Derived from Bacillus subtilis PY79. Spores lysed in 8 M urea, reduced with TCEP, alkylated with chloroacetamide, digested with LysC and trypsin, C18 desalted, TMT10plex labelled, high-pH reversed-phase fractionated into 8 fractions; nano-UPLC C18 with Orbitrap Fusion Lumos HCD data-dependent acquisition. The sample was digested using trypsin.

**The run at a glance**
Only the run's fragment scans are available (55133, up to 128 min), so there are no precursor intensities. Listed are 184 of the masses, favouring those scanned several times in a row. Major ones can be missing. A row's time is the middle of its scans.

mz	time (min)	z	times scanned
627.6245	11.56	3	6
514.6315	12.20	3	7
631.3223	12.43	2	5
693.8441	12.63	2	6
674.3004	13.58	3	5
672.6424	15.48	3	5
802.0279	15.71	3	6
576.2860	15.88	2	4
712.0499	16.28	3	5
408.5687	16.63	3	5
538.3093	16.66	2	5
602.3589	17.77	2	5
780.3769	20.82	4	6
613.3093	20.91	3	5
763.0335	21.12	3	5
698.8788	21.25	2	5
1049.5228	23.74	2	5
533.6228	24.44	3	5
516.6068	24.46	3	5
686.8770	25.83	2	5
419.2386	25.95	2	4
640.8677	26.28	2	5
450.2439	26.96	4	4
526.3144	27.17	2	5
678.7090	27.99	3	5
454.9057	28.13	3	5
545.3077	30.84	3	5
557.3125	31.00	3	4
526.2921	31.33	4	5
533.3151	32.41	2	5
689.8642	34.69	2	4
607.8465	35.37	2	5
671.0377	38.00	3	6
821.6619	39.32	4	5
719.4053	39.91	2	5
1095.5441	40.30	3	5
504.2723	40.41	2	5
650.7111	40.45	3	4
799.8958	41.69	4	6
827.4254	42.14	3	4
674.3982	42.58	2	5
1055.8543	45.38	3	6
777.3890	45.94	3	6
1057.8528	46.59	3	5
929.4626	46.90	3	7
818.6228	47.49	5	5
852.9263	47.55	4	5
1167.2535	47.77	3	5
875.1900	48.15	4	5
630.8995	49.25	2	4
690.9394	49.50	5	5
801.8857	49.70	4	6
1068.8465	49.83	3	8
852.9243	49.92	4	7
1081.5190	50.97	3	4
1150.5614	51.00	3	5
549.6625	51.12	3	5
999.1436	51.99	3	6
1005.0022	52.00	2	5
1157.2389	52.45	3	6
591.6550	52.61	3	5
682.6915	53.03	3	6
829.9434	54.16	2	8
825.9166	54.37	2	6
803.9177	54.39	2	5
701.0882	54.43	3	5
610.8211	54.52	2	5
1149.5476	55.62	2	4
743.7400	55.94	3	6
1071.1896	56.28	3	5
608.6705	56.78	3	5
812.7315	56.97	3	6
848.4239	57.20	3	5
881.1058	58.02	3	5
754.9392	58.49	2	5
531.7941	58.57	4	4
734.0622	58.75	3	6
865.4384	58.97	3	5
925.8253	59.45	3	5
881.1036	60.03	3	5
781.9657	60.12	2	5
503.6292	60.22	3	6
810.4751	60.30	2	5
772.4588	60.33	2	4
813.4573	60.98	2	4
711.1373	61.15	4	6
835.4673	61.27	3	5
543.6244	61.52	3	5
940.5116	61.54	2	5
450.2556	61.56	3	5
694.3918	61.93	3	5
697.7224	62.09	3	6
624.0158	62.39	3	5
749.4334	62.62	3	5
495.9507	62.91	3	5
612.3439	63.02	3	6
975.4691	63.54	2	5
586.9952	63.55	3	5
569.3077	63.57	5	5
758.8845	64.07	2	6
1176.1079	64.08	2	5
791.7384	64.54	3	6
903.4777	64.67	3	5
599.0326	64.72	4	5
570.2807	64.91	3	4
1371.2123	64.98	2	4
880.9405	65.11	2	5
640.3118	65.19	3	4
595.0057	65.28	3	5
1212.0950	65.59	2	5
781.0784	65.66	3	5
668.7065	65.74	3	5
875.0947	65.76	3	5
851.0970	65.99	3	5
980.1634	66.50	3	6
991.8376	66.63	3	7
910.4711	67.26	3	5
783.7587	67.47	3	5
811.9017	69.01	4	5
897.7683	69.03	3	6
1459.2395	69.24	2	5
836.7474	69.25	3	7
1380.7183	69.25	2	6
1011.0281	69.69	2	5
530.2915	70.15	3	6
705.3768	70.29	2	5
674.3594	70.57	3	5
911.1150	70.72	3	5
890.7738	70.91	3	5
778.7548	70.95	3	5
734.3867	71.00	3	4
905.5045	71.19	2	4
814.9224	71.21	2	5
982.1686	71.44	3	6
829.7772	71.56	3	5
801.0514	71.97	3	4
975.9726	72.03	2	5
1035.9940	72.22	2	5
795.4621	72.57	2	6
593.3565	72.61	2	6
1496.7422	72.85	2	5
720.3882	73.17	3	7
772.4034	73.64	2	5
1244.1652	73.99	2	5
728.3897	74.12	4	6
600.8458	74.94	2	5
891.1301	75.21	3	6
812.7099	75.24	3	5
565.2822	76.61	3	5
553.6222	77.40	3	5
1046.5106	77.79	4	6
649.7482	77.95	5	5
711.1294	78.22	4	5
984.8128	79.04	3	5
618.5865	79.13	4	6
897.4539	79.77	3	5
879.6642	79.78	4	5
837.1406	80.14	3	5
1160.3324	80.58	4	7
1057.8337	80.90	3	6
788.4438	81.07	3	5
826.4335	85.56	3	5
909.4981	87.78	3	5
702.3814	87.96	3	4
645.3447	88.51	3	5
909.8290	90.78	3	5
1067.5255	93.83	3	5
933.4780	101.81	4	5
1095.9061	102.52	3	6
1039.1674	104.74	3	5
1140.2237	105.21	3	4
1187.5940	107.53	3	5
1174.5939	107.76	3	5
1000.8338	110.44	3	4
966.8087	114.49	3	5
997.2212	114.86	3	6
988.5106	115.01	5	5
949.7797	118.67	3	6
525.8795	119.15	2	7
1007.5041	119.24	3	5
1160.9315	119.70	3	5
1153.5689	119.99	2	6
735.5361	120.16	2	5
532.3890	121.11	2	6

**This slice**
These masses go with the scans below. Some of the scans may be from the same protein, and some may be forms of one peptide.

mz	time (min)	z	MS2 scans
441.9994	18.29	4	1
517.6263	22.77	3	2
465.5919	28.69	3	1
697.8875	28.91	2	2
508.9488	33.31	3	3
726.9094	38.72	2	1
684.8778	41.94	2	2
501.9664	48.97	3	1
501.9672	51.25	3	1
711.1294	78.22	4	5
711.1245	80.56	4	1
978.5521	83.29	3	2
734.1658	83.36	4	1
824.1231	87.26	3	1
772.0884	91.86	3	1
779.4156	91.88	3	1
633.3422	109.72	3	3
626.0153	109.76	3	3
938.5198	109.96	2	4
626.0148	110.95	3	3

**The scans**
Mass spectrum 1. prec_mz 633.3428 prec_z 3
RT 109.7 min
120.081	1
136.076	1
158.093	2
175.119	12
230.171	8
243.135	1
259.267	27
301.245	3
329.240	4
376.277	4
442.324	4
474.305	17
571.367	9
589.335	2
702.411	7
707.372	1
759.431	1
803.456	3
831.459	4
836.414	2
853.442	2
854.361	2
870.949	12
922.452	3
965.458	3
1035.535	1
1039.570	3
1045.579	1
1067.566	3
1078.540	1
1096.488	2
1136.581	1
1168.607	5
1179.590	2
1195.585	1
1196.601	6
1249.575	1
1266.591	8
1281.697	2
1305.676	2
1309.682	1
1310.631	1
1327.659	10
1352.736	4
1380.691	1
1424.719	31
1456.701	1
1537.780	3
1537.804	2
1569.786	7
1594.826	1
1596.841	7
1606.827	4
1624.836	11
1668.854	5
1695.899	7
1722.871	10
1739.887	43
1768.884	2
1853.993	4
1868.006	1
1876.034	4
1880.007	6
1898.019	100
Candidate sequences: {"[TMT6plex]-VLEMTIEELDLSVR + a sodium ion in place of a proton (+21.982 Da) (site open)": "high"}
Assigned peaks:
1898.02 → p
1424.72 → b10
474.31 → y4
175.12 → y1
1624.84 → b12
1327.66 → y11
571.37 → b3
230.17 → cleaved tag
1596.84 → a12
1569.79 → y13
702.41 → b4
1196.60 → b8
1168.61 → a8
329.24 → b1
1606.83 → b12-H2O
442.32 → b2
831.46 → y7
965.46 → y8-NH3
803.46 → b5
1067.57 → b7
1039.57 → a7
301.25 → a1
1537.80 → b11
1179.59 → y10-NH3
158.09 → y1-NH3
1281.70 → a9
589.34 → y5
1456.70 → y12
1078.54 → y9-NH3
1309.68 → b9
1310.63 → y11-NH3

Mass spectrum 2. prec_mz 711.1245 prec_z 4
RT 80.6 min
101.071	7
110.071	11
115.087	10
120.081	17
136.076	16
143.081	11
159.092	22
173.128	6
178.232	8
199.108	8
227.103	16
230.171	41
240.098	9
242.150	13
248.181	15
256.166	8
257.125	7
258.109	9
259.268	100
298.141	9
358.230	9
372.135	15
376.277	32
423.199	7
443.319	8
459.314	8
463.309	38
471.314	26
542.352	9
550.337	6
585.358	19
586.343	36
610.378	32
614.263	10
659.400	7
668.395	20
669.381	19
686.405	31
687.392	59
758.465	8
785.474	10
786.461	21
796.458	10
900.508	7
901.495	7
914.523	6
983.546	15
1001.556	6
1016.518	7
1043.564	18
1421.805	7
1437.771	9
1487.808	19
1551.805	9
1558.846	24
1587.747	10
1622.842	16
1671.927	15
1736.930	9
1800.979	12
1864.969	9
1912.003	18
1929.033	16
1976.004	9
Candidate sequences: {"[TMT6plex]-AGINTVQELANK[TMT6plex]TEEDM[Oxidation]M[Oxidation]K[TMT6plex]": "high"}
Assigned peaks:
230.17 → cleaved tag
376.28 → y1
686.41 → b5
471.31 → b3
668.40 → b5-H2O
585.36 → b4
669.38 → b5-NH3
1622.84 → y10-CH4SO
785.47 → b6
1437.77 → y8-CH4SO
358.23 → b2
1551.81 → y9-CH4SO
1864.97 → y12-CH4SO
443.32 → a3
459.31 → y2-CH4SO
101.07 → imm. Q

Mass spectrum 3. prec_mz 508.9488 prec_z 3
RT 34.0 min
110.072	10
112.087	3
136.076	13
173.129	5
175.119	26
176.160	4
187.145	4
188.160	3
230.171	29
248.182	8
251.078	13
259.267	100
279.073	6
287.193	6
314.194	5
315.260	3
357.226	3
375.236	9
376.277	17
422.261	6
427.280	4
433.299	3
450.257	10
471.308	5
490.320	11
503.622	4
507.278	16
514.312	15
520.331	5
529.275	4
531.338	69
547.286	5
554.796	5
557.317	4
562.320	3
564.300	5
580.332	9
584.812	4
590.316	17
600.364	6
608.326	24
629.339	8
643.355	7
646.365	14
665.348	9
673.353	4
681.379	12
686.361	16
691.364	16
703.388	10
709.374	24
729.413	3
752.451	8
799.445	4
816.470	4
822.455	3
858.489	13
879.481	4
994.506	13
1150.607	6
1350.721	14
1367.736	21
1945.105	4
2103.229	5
Candidate sequences: {"[TMT6plex]-GYGTTLGN[Deamidated]SLRR": "very high"}
Assigned peaks:
531.34 → y4
230.17 → cleaved tag
175.12 → y1
709.37 → b5
608.33 → b4
590.32 → b4-H2O
507.28 → b3
686.36 → y6-NH3
691.36 → b5-H2O
514.31 → y4-NH3
646.37 → y5
1350.72 → b11
136.08 → imm. Y
994.51 → b8
681.38 → a5
450.26 → b2
703.39 → y6
580.33 → a4
629.34 → y5-NH3
287.19 → b1
422.26 → a2
314.19 → y2-NH3
427.28 → y3-NH3
879.48 → b7
799.45 → y7-NH3
816.47 → y7
112.09 → imm. R-NH3
822.46 → b6
357.23 → int SLR

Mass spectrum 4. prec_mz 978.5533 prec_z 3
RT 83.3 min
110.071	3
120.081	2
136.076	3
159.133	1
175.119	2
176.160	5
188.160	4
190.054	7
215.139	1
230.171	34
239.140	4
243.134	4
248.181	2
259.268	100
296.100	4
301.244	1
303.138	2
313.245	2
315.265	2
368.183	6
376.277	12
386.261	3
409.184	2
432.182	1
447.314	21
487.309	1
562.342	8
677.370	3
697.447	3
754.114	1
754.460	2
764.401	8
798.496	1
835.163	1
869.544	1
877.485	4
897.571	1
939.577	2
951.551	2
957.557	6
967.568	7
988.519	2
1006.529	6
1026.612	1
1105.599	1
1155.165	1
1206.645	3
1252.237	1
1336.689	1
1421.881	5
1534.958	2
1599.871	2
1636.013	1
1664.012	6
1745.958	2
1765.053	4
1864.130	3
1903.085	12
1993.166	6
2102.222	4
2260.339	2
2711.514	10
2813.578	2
Candidate sequences: {"[Acetyl]-M[Oxidation]IEIEK[TMT6plex]PK[TMT6plex]IETVEISDDAK[TMT6plex]": "very high"}
Assigned peaks:
230.17 → cleaved tag
447.31 → y2
376.28 → y1
1903.09 → y13
764.40 → y5
562.34 → y3
190.05 → b1
967.57 → b6-CH4SO
1993.17 → b13-CH4SO
1664.01 → b10-CH4SO
368.18 → b3-CH4SO
1006.53 → y7
1421.88 → b8-CH4SO
877.49 → y6
1765.05 → b11-CH4SO
239.14 → b2-CH4SO
1206.65 → y9
677.37 → y4
697.45 → int IEK[TMT6plex]P
1864.13 → b12-CH4SO
303.14 → b2
2260.34 → y14
1534.96 → b9-CH4SO
988.52 → y7-H2O
1105.60 → y8
798.50 → int PK[TMT6plex]IET
432.18 → b3

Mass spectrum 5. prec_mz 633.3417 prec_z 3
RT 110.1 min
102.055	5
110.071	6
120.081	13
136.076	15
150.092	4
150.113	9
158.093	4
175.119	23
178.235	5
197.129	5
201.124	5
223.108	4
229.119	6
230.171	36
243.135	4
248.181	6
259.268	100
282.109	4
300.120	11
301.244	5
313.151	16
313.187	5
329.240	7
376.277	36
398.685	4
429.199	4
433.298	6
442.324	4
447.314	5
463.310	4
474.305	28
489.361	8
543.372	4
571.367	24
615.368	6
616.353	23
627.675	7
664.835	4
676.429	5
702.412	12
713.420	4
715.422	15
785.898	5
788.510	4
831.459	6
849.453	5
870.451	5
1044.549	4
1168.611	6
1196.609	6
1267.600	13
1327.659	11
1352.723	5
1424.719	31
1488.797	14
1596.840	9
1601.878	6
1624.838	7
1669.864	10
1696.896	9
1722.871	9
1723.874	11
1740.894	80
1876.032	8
The same precursor as scan 1 and at about the same time. Recurring here: that scan's b4, b8, b10, b12, y1, y4, y7 and y11.
Candidate sequences: {"[TMT6plex]-VLEMTIEELDLSVR and a sodium ion in place of a proton (+21.982 Da), position not fixed by the fragments": "high"}
Assigned peaks:
230.17 → cleaved tag
1424.72 → b10
474.31 → y4
571.37 → b3
175.12 → y1
702.41 → b4
1327.66 → y11
1596.84 → a12
1624.84 → b12
627.68 → p-NH3^3
329.24 → b1
1196.61 → b8
1168.61 → a8
831.46 → y7
301.24 → a1
102.06 → imm. E
158.09 → y1-NH3
543.37 → a3
442.32 → b2

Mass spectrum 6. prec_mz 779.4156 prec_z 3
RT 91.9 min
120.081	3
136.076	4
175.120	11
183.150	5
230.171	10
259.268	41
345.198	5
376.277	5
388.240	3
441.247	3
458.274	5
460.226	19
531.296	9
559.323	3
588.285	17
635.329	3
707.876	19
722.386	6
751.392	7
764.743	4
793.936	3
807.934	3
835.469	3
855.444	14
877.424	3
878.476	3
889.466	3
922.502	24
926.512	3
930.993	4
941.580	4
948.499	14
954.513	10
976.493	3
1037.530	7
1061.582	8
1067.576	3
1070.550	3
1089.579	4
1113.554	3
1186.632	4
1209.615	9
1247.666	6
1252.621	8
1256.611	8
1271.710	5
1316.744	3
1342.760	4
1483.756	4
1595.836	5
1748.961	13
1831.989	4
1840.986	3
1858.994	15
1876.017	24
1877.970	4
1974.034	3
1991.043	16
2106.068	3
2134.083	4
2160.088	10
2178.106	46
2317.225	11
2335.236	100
Candidate sequences: unidentified

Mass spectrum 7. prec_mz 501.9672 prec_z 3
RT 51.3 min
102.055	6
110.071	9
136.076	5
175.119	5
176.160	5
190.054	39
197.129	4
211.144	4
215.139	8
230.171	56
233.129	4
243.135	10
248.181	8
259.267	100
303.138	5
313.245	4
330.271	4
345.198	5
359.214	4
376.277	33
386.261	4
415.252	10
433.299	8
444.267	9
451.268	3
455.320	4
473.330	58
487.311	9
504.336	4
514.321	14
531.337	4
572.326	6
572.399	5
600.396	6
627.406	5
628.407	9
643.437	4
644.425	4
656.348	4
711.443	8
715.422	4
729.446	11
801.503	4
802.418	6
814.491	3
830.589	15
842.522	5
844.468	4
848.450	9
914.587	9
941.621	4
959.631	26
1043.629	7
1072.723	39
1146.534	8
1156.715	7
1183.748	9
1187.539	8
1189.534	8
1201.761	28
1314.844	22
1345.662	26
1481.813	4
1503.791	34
Against scan 4, the neutral mass is about 1429.76 Da lighter. Shared peaks include scan 4's b1, b2 and y1. Shifted by that mass: scan 4's y13 to 473.33 (y2 here), y14 to 830.59 (y3 here).
Candidate sequences: {"[Acetyl]-M[Oxidation]IEIEK[TMT6plex]PK[TMT6plex]": "very high"}
Assigned peaks:
473.33 → y2
230.17 → cleaved tag
190.05 → b1
1072.72 → y5
376.28 → y1
1201.76 → y6
959.63 → y4
1314.84 → y7
830.59 → y3
1183.75 → y6-H2O
600.40 → int IEK[TMT6plex]
102.06 → imm. E
303.14 → b2
941.62 → y4-H2O
455.32 → y2-H2O

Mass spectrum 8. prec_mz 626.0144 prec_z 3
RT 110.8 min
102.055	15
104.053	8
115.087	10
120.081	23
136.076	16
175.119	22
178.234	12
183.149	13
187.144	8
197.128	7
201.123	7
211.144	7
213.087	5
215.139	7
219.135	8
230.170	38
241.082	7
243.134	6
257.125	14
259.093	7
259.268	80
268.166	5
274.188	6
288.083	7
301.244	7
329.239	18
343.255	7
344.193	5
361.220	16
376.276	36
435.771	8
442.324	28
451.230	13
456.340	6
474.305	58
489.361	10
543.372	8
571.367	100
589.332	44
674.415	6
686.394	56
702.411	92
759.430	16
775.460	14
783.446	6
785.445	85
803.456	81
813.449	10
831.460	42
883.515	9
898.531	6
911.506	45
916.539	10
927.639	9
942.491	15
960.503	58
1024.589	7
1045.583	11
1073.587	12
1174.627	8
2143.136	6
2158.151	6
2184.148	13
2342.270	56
Relative to scan 5, this peptide measures about 21.98 Da lighter. Shared peaks include scan 5's b1, b2, b3, b4, y1, y4 and y7. Shifted by that mass: scan 5's b8 to 1174.63.
Candidate sequences: {"[TMT6plex]-VLEMTIEELDLSVR": "very high"}
Assigned peaks:
571.37 → b3
702.41 → b4
785.45 → b5-H2O
803.46 → b5
960.50 → y8
474.31 → y4
589.33 → y5
831.46 → y7
230.17 → cleaved tag
442.32 → b2
175.12 → y1
329.24 → b1
361.22 → y3
942.49 → y8-H2O
102.06 → imm. E
775.46 → a5
1073.59 → y9
1045.58 → b7
813.45 → y7-H2O
916.54 → b6
1174.63 → b8
104.05 → imm. M
543.37 → a3
187.14 → int TI-CO
259.09 → int EE
201.12 → int LS
301.24 → a1
241.08 → int EE-H2O
215.14 → int TI
197.13 → int TI-H2O
274.19 → y2
898.53 → b6-H2O
674.42 → a4
243.13 → int LE
344.19 → y3-NH3

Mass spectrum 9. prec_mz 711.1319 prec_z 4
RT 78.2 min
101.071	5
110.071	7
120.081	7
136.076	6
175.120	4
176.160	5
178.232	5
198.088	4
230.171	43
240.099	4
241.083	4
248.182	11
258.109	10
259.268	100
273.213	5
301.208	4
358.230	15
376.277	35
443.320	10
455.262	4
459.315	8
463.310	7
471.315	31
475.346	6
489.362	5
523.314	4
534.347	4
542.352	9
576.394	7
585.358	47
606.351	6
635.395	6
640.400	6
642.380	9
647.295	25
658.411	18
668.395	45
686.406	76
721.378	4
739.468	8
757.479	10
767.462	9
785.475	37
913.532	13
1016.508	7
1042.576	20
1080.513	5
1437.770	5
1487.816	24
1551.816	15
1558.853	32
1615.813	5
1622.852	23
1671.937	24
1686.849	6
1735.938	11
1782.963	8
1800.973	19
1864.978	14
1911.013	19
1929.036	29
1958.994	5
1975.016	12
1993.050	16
The same precursor as scan 2, but 2 min earlier. The peaks in common include that scan's b2, b3, b4, b5, b6 and y1.
Candidate sequences: {"[TMT6plex]-AGINTVQELANK[TMT6plex]TEEDM[Oxidation]M[Oxidation]K[TMT6plex]": "very high"}
Assigned peaks:
686.41 → b5
585.36 → b4
668.40 → b5-H2O
230.17 → cleaved tag
785.48 → b6
376.28 → y1
471.32 → b3
1622.85 → y10-CH4SO
1042.58 → b8
658.41 → a5
1993.05 → y13-CH4SO
1551.82 → y9-CH4SO
358.23 → b2
1864.98 → y12-CH4SO
913.53 → b7
1735.94 → y11-CH4SO
443.32 → a3
757.48 → a6
767.46 → b6-H2O
459.32 → y2-CH4SO
1686.85 → y10
606.35 → y3-CH4SO
1615.81 → y9
1080.51 → y7-CH4SO
101.07 → imm. Q
273.21 → a1
1437.77 → y8-CH4SO
523.31 → y2
721.38 → y4-CH4SO
301.21 → b1

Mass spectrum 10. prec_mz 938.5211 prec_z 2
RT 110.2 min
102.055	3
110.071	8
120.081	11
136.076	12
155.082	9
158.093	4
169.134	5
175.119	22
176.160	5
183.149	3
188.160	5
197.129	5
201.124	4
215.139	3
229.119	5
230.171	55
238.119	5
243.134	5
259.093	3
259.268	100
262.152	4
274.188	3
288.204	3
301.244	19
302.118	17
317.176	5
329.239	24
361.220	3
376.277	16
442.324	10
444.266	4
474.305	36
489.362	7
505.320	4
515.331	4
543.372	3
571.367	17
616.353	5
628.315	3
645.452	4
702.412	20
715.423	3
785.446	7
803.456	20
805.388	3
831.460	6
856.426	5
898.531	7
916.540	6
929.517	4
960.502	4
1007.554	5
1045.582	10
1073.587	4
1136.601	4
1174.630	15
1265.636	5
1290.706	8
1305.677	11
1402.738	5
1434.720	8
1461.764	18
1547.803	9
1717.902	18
The same neutral mass as scan 8, in a different charge state. Shared peaks include that scan's b8, y1, y2, y3, y4, y7, y8 and y9.
Candidate sequences: {"[TMT6plex]-VLEMTIEELDLSVR": "very high"}
Assigned peaks:
230.17 → cleaved tag
474.31 → y4
329.24 → b1
175.12 → y1
803.46 → b5
702.41 → b4
301.24 → a1
571.37 → b3
1174.63 → b8
1305.68 → y11
1045.58 → b7
442.32 → b2
1547.80 → y13
1434.72 → y12
898.53 → b6-H2O
785.45 → b5-H2O
916.54 → b6
831.46 → y7
1402.74 → b10
243.13 → int LE
229.12 → int LD
197.13 → int TI-H2O
1073.59 → y9
929.52 → p-H2O^2
960.50 → y8
158.09 → y1-NH3
201.12 → int LS
102.06 → imm. E
215.14 → int TI
361.22 → y3
543.37 → a3
274.19 → y2
259.09 → int EE

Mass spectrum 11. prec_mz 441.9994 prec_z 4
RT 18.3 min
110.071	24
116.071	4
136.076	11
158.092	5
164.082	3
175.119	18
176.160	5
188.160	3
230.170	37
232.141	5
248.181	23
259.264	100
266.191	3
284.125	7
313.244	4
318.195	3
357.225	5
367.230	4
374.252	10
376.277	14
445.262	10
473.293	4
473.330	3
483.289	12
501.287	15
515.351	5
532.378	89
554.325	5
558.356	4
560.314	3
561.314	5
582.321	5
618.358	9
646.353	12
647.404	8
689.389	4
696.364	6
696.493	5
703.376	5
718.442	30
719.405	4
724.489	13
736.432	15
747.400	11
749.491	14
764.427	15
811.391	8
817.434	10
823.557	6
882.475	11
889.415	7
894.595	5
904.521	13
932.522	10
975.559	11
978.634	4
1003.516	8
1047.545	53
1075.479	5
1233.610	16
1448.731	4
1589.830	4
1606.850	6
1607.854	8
Candidate sequences: {"[TMT6plex]-GRGYTPADAN[Deamidated]K[TMT6plex]R": "very high"}
Assigned peaks:
532.38 → y2
1047.55 → b8
230.17 → cleaved tag
718.44 → y4
175.12 → y1
1233.61 → b10
736.43 → a5
501.29 → y7^2
764.43 → b5
904.52 → a7
483.29 → b3-NH3
646.35 → b4-NH3
747.40 → b5-NH3
136.08 → imm. Y
932.52 → b7
647.40 → y3
284.13 → int PAD
515.35 → y2-NH3
158.09 → y1-NH3
473.29 → int N[Deamidated]K[TMT6plex]

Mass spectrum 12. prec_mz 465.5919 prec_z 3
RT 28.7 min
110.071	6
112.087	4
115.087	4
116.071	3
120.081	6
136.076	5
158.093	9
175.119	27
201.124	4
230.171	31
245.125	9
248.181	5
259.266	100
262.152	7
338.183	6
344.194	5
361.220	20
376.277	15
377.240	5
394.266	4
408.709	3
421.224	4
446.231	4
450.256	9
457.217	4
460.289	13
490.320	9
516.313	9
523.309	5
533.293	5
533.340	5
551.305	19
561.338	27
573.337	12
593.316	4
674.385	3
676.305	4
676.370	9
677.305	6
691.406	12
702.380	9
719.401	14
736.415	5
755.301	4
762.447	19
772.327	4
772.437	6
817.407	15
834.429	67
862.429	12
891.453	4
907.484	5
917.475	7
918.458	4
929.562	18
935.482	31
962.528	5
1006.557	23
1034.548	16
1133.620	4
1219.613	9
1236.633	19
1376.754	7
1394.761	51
Candidate sequences: {"[TMT6plex]-GYTPADANK[TMT6plex]": "high"}
Assigned peaks:
834.43 → b6
230.17 → cleaved tag
551.31 → b3
376.28 → y1
719.40 → b5
450.26 → b2
490.32 → y2
136.08 → imm. Y
523.31 → a3
533.29 → b3-H2O

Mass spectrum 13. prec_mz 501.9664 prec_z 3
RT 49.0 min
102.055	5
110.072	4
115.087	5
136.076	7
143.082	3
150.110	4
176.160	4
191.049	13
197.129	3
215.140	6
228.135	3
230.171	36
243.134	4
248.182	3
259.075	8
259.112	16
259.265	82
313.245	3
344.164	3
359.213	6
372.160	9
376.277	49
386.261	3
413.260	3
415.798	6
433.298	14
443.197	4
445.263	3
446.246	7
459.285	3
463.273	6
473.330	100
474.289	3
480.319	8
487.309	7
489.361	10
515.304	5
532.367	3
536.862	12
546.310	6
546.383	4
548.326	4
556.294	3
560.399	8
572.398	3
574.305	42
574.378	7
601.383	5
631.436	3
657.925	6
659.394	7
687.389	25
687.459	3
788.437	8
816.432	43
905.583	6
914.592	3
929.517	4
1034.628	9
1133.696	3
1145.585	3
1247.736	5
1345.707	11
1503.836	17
Candidate sequences: {"[Acetyl]-M[Oxidation]IEIEK[TMT6plex]PK[TMT6plex]": "very high"}
Assigned peaks:
473.33 → y2
376.28 → y1
230.17 → cleaved tag
536.86 → y5^2
480.32 → y4^2
657.93 → y7^2
415.80 → y3^2
102.06 → imm. E
601.38 → y6^2
Apparently also in the isolation window: [TMT6plex]-ESQLELTPK[TMT6plex], 3+, precursor 501.63. Ions: b2 446.25, b3 574.31, y3 574.38, b4 687.39, y4 687.46, b5 816.43, b6 929.52

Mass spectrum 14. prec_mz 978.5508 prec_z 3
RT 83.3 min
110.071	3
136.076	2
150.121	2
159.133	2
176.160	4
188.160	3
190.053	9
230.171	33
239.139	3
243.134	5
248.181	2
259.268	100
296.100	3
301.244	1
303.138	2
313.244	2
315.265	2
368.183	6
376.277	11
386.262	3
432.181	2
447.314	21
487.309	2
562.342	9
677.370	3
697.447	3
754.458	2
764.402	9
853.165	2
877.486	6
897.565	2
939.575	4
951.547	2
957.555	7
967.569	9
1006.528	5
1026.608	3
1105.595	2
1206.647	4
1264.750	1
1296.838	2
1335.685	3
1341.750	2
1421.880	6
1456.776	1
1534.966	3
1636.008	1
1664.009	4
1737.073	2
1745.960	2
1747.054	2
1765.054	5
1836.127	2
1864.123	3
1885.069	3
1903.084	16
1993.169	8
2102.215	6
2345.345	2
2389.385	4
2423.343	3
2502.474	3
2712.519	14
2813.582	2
The same precursor as scan 4 and at about the same time. Recurring here: scan 4's y3, y4, y5, y6, y7, y8, y9 and y13.
Candidate sequences: {"[Acetyl]-M[Oxidation]IEIEK[TMT6plex]PK[TMT6plex]IETVEISDDAK[TMT6plex]": "very high"}
Assigned peaks:
230.17 → cleaved tag
447.31 → y2
1903.08 → y13
376.28 → y1
764.40 → y5
190.05 → b1
562.34 → y3
967.57 → b6-CH4SO
1993.17 → b13-CH4SO
877.49 → y6
368.18 → b3-CH4SO
1421.88 → b8-CH4SO
1006.53 → y7
1765.05 → b11-CH4SO
1664.01 → b10-CH4SO
1206.65 → y9
2389.39 → y15
2502.47 → y16
239.14 → b2-CH4SO
1534.97 → b9-CH4SO
1864.12 → b12-CH4SO
1885.07 → y13-H2O
2423.34 → b17-CH4SO
697.45 → int IEK[TMT6plex]P
677.37 → y4
1335.69 → y10
303.14 → b2
1105.60 → y8
432.18 → b3
897.57 → int PK[TMT6plex]IETV

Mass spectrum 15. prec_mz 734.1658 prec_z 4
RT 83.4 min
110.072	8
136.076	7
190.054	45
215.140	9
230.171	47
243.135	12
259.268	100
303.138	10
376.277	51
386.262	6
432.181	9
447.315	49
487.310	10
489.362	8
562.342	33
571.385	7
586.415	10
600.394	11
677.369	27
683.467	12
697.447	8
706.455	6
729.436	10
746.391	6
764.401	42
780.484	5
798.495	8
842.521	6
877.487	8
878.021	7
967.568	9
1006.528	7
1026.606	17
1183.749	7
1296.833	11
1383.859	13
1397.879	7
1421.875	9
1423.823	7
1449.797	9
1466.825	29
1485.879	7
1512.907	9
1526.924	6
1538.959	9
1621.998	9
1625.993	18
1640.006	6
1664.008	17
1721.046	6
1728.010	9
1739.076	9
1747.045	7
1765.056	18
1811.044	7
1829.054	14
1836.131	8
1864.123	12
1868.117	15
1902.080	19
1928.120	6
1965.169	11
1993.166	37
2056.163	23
Same neutral mass as scan 14, at another charge and at about the same time. Shared peaks include scan 14's b3, y1, y2, y3, y4, y5, y6 and y7.
Candidate sequences: {"[Acetyl]-M[Oxidation]IEIEK[TMT6plex]PK[TMT6plex]IETVEISDDAK[TMT6plex]": "very high"}
Assigned peaks:
376.28 → y1
447.32 → y2
230.17 → cleaved tag
190.05 → b1
764.40 → y5
1993.17 → b13-CH4SO
562.34 → y3
677.37 → y4
1765.06 → b11-CH4SO
1664.01 → b10-CH4SO
1829.05 → b11
1864.12 → b12-CH4SO
600.39 → int IEK[TMT6plex]
303.14 → b2
729.44 → int EIEK[TMT6plex]
967.57 → b6-CH4SO
1421.88 → b8-CH4SO
432.18 → b3
1728.01 → b10
697.45 → int IEK[TMT6plex]P
798.50 → int PK[TMT6plex]IET
877.49 → y6
1485.88 → b8
1006.53 → y7
1811.04 → b11-H2O
746.39 → y5-H2O
1928.12 → b12

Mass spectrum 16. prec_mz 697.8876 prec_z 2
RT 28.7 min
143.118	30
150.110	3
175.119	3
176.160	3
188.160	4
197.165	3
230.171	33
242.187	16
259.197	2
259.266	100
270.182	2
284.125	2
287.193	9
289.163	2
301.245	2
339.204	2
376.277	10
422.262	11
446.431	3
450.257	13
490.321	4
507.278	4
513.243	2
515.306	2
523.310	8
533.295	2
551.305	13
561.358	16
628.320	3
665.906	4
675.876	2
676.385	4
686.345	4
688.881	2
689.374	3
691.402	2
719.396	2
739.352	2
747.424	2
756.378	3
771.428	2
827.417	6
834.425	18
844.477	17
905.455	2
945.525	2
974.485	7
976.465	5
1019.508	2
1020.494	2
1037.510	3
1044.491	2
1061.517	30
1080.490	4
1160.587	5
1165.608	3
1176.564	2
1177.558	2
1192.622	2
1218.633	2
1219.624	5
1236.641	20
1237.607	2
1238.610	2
Same neutral mass as scan 12, at another charge and at about the same time. Recurring here: that scan's b2, b3, b5, b6, y1 and y2.
Candidate sequences: {"[TMT6plex]-GYTPADANK[TMT6plex]": "very high"}
Assigned peaks:
230.17 → cleaved tag
834.43 → b6
844.48 → y6
561.36 → y3
551.31 → b3
450.26 → b2
422.26 → a2
376.28 → y1
287.19 → b1
523.31 → a3
676.39 → y4
490.32 → y2
689.37 → p-NH3^2
719.40 → b5
747.42 → y5
945.53 → y7
905.46 → b7
284.13 → int PAD
533.30 → b3-H2O
1019.51 → b8
259.20 → a1
691.40 → a5
688.88 → p-H2O^2

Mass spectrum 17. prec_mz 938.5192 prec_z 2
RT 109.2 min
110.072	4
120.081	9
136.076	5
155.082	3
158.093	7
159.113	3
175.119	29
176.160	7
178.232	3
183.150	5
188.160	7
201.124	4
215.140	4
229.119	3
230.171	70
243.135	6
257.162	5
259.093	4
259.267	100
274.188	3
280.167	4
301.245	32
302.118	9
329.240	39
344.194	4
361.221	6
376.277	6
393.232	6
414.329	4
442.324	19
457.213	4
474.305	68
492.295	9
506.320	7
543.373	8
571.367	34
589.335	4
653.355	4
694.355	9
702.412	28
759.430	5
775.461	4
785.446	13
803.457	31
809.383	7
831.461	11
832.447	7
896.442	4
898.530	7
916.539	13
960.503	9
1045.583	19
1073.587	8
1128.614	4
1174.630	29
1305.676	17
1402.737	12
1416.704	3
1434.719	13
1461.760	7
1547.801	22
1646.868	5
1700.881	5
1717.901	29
The same neutral mass as scan 8, in a different charge state, but 2 min earlier. Shared peaks include that scan's y1, y2, y3, y4, y5, y7, y8 and y9.
Candidate sequences: {"[TMT6plex]-VLEMTIEELDLSVR": "very high"}
Assigned peaks:
230.17 → cleaved tag
474.31 → y4
329.24 → b1
571.37 → b3
301.25 → a1
803.46 → b5
1174.63 → b8
175.12 → y1
702.41 → b4
1547.80 → y13
1045.58 → b7
442.32 → b2
1305.68 → y11
916.54 → b6
1434.72 → y12
785.45 → b5-H2O
1402.74 → b10
831.46 → y7
960.50 → y8
1073.59 → y9
543.37 → a3
158.09 → y1-NH3
898.53 → b6-H2O
243.14 → int LE
361.22 → y3
257.16 → y2-NH3
201.12 → int LS
414.33 → a2
344.19 → y3-NH3
775.46 → a5
259.09 → int EE
589.34 → y5
215.14 → int TI
229.12 → int LD
274.19 → y2
1416.70 → y12-H2O

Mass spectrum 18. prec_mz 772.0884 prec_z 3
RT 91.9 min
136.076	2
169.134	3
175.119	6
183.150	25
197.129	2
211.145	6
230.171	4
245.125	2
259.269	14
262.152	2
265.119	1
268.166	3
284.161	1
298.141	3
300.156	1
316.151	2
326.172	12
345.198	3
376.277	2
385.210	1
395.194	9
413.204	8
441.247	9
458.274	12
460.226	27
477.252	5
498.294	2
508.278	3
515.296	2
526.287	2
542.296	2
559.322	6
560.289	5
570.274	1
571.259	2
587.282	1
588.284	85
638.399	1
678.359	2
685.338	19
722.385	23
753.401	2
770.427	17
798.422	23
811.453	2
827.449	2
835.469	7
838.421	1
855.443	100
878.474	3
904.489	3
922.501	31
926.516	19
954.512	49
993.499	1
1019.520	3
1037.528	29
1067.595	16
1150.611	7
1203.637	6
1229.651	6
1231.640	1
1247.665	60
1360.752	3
Candidate sequences: {"[TMT6plex]-DDQPIGVIPIDSIYTPVSR": "very high"}
Assigned peaks:
855.44 → b6
588.28 → b3
1247.67 → y11
954.51 → b7
922.50 → y8
1037.53 → y9
460.23 → b2
183.15 → int PI-CO
722.39 → y6
798.42 → b5
926.52 → a7
685.34 → b4
770.43 → a5
1067.60 → b8
326.17 → int PID
458.27 → y4
441.25 → y4-NH3
413.20 → int PIDS
1150.61 → y10
835.47 → y7
559.32 → y5
211.15 → int PI
175.12 → y1
1229.65 → y11-H2O
560.29 → a3
230.17 → cleaved tag
1019.52 → y9-H2O
904.49 → y8-H2O
268.17 → int PIG
345.20 → b1
298.14 → int IDS-H2O
1360.75 → y12
169.13 → int PV-CO
136.08 → imm. Y
197.13 → int PV
245.13 → y2-NH3
827.45 → a6
316.15 → int IDS
571.26 → b3-NH3
262.15 → y2
542.30 → y5-NH3
526.29 → int PIDSI
284.16 → int PVS
838.42 → b6-NH3
385.21 → int TPVS
265.12 → int YT
570.27 → b3-H2O

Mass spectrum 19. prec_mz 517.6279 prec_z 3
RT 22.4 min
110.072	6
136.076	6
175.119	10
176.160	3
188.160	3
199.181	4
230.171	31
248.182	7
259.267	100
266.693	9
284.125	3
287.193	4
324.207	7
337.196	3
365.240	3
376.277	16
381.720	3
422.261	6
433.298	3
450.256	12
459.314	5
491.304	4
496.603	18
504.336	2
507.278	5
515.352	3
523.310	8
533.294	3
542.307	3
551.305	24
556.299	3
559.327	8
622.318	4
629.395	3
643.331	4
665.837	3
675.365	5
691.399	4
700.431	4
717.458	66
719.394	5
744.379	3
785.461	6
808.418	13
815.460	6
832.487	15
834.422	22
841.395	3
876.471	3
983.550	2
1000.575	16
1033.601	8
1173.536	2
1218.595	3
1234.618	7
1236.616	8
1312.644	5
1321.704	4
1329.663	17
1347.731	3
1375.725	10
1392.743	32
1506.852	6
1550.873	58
Against scan 16, the neutral mass is about 156.10 Da heavier. The peaks in common include scan 16's b1, b2, b3, b5 and b6. Moved by the same mass: that scan's y3 to 717.46 (y4 here), y4 to 832.49 (y5 here), y6 to 1000.58 (y7 here).
Candidate sequences: {"[TMT6plex]-GYTPADANK[TMT6plex]R": "very high"}
Assigned peaks:
717.46 → y4
1550.87 → p
230.17 → cleaved tag
551.31 → b3
834.42 → b6
1000.58 → y7
832.49 → y5
450.26 → b2
175.12 → y1
266.69 → y2^2
523.31 → a3
136.08 → imm. Y
422.26 → a2
815.46 → y5-NH3
719.39 → b5
287.19 → b1
691.40 → a5
700.43 → y4-NH3
533.29 → b3-H2O
542.31 → y8-H2O^2
515.35 → y2-NH3
629.40 → y3-NH3
284.13 → int PAD
983.55 → y7-NH3

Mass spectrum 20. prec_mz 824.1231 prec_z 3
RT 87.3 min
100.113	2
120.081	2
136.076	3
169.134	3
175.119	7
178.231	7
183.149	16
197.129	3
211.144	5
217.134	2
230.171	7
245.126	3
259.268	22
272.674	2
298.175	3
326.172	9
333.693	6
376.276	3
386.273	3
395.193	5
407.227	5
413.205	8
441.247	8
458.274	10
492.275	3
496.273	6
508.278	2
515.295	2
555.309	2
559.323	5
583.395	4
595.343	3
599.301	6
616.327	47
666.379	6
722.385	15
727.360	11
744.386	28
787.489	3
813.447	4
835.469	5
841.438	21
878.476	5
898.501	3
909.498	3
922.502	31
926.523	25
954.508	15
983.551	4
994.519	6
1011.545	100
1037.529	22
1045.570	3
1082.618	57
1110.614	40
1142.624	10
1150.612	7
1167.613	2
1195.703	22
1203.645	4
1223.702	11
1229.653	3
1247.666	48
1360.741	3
Relative to scan 18, the neutral mass is about 156.10 Da heavier. Shared peaks include that scan's y5, y6, y7, y8, y9, y10, y11 and y12. Moved by the same mass: that scan's b2 to 616.33 (b3 here), b3 to 744.39 (b4 here), b4 to 841.44 (b5 here), b6 to 1011.55 (b7 here), b7 to 1110.61 (b8 here).
Candidate sequences: {"[TMT6plex]-RDDQPIGVIPIDSIYTPVSR": "very high"}
Assigned peaks:
1011.55 → b7
1082.62 → a8
1247.67 → y11
616.33 → b3
1110.61 → b8
922.50 → y8
744.39 → b4
1037.53 → y9
1195.70 → a9
841.44 → b5
183.15 → int PI-CO
722.39 → y6
727.36 → b4-NH3
1223.70 → b9
458.27 → y4
326.17 → int PID
441.25 → y4-NH3
413.21 → int PIDS
1150.61 → y10
230.17 → cleaved tag
175.12 → y1
994.52 → b7-NH3
599.30 → b3-NH3
559.32 → y5
211.14 → int PI
835.47 → y7
983.55 → a7
813.45 → a5
169.13 → int PV-CO
197.13 → int PV
298.18 → int TPV
1360.74 → y12
1229.65 → y11-H2O
136.08 → imm. Y
386.27 → b1
245.13 → y2-NH3

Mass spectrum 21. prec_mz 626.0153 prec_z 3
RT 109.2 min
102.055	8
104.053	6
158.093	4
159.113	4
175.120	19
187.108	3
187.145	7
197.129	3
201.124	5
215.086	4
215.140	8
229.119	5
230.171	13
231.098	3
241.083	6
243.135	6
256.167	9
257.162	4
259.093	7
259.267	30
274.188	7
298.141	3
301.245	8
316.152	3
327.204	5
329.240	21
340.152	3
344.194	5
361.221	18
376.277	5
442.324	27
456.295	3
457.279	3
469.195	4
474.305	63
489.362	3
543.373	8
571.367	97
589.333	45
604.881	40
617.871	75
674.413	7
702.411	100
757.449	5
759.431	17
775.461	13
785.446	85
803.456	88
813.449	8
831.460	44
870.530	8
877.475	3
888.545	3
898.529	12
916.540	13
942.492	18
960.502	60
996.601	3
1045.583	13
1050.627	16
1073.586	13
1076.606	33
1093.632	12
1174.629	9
The same neutral mass as scan 17, at another charge and at about the same time. Shared peaks include scan 17's y1, y2, y3, y4, y5, y7, y8 and y9.
Candidate sequences: {"[TMT6plex]-VLEMTIEELDLSVR": "very high"}
Assigned peaks:
702.41 → b4
571.37 → b3
803.46 → b5
785.45 → b5-H2O
474.31 → y4
960.50 → y8
589.33 → y5
831.46 → y7
442.32 → b2
329.24 → b1
175.12 → y1
361.22 → y3
942.49 → y8-H2O
1073.59 → y9
916.54 → b6
1045.58 → b7
775.46 → a5
230.17 → cleaved tag
898.53 → b6-H2O
1174.63 → b8
102.06 → imm. E
543.37 → a3
215.14 → int TI
301.25 → a1
813.45 → y7-H2O
674.41 → a4
259.09 → int EE
274.19 → y2
187.15 → int TI-CO
243.14 → int LE
104.05 → imm. M
241.08 → int EE-H2O
229.12 → int LD
344.19 → y3-NH3
201.12 → int LS
158.09 → y1-NH3
257.16 → y2-NH3
159.11 → int SV-CO
298.14 → int DLS-H2O
888.55 → a6
197.13 → int TI-H2O
231.10 → int EE-CO
457.28 → y4-NH3
316.15 → int DLS
187.11 → int SV
456.30 → y4-H2O

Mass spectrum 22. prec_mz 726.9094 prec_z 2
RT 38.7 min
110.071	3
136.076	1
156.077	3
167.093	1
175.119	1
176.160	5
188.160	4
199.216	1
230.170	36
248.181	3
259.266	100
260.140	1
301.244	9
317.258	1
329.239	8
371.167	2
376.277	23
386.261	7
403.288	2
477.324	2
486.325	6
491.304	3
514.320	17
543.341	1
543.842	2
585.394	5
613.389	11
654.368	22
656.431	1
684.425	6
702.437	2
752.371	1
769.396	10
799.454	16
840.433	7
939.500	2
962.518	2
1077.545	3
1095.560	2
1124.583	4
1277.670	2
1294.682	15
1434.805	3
Candidate sequences: {"[TMT6plex]-VGQVAN[Deamidated]YDK[TMT6plex]": "very high"}
Assigned peaks:
230.17 → cleaved tag
376.28 → y1
654.37 → y3
514.32 → b3
799.45 → b6
613.39 → b4
769.40 → y4
301.24 → a1
329.24 → b1
840.43 → y5
386.26 → b2
684.43 → b5
486.33 → a3
585.39 → a4
1124.58 → y8
1077.55 → b8
491.30 → y2
962.52 → b7
939.50 → y6
136.08 → imm. Y
752.37 → y4-NH3
656.43 → a5

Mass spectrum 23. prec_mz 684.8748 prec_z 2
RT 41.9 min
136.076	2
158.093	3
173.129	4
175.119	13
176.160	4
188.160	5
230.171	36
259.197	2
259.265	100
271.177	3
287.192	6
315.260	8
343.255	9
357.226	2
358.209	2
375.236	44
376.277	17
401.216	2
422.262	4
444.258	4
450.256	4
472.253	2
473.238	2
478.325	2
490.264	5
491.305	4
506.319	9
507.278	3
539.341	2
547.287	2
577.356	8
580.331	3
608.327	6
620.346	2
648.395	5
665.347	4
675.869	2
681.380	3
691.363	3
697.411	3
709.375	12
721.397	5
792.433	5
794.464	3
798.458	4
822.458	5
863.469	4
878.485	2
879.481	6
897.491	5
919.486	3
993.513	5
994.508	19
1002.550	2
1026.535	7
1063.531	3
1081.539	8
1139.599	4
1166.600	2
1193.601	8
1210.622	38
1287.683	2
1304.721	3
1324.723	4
Against scan 3, the neutral mass is about 156.09 Da lighter. Shared peaks include scan 3's b2, b3, b4, b5, b6, b7, b8 and y1. Moved by the same mass: scan 3's y5 to 490.26 (y4 here), y6 to 547.29 (y5 here).
Candidate sequences: {"[TMT6plex]-GYGTTLGN[Deamidated]SLR": "high"}
Assigned peaks:
375.24 → y3
230.17 → cleaved tag
994.51 → b8
175.12 → y1
709.38 → b5
1081.54 → b9
287.19 → b1
608.33 → b4
879.48 → b7
822.46 → b6
490.26 → y4
450.26 → b2
422.26 → a2
507.28 → b3
691.36 → b5-H2O
158.09 → y1-NH3
794.46 → a6
919.49 → y9
271.18 → y2-NH3
580.33 → a4
681.38 → a5
1063.53 → b9-H2O
136.08 → imm. Y
472.25 → y4-H2O
473.24 → y4-NH3
675.87 → p-H2O^2
357.23 → y3-H2O
259.20 → a1
547.29 → y5
358.21 → y3-NH3

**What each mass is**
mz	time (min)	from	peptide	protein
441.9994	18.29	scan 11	[TMT6plex]-GRGYTPADAN[Deamidated]K[TMT6plex]R	rpoA
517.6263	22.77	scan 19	[TMT6plex]-GYTPADANK[TMT6plex]R	rpoA
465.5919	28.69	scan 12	[TMT6plex]-GYTPADANK[TMT6plex]	rpoA
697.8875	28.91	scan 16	[TMT6plex]-GYTPADANK[TMT6plex]	rpoA
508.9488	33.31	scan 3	[TMT6plex]-GYGTTLGN[Deamidated]SLRR	rpoA
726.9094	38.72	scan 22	[TMT6plex]-VGQVAN[Deamidated]YDK[TMT6plex]	rpoA
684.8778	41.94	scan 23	[TMT6plex]-GYGTTLGN[Deamidated]SLR	rpoA
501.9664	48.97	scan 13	[Acetyl]-M[Oxidation]IEIEK[TMT6plex]PK[TMT6plex]	rpoA
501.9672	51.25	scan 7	[Acetyl]-M[Oxidation]IEIEK[TMT6plex]PK[TMT6plex]	rpoA
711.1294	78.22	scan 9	[TMT6plex]-AGINTVQELANK[TMT6plex]TEEDM[Oxidation]M[Oxidation]K[TMT6plex]	rpoA
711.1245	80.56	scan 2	[TMT6plex]-AGINTVQELANK[TMT6plex]TEEDM[Oxidation]M[Oxidation]K[TMT6plex]	rpoA
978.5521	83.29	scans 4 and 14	[Acetyl]-M[Oxidation]IEIEK[TMT6plex]PK[TMT6plex]IETVEISDDAK[TMT6plex]	rpoA
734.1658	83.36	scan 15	[Acetyl]-M[Oxidation]IEIEK[TMT6plex]PK[TMT6plex]IETVEISDDAK[TMT6plex]	rpoA
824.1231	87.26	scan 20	[TMT6plex]-RDDQPIGVIPIDSIYTPVSR	rpoA
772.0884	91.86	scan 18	[TMT6plex]-DDQPIGVIPIDSIYTPVSR	rpoA
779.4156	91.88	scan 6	unassigned	-
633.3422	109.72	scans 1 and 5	[TMT6plex]-VLEMTIEELDLSVR, carrying a sodium ion in place of a proton (+21.982 Da) at an undetermined site	rpoA
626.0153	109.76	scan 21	[TMT6plex]-VLEMTIEELDLSVR	rpoA
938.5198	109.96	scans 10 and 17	[TMT6plex]-VLEMTIEELDLSVR	rpoA
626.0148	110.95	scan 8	[TMT6plex]-VLEMTIEELDLSVR	rpoA

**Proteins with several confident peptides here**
- Scans 1, 2, 3, 4, 5, 7, 8, 9, 10, 11, 12, 13, 14, 15, 16, 17, 18, 19, 20, 21, 22 and 23: 12 peptides of DNA-directed RNA polymerase subunit alpha (rpoA, P20429). These scans cover residues 1-19, 31-42, 145-175, 185-193, 248-261 and 269-287 of its 314 residues.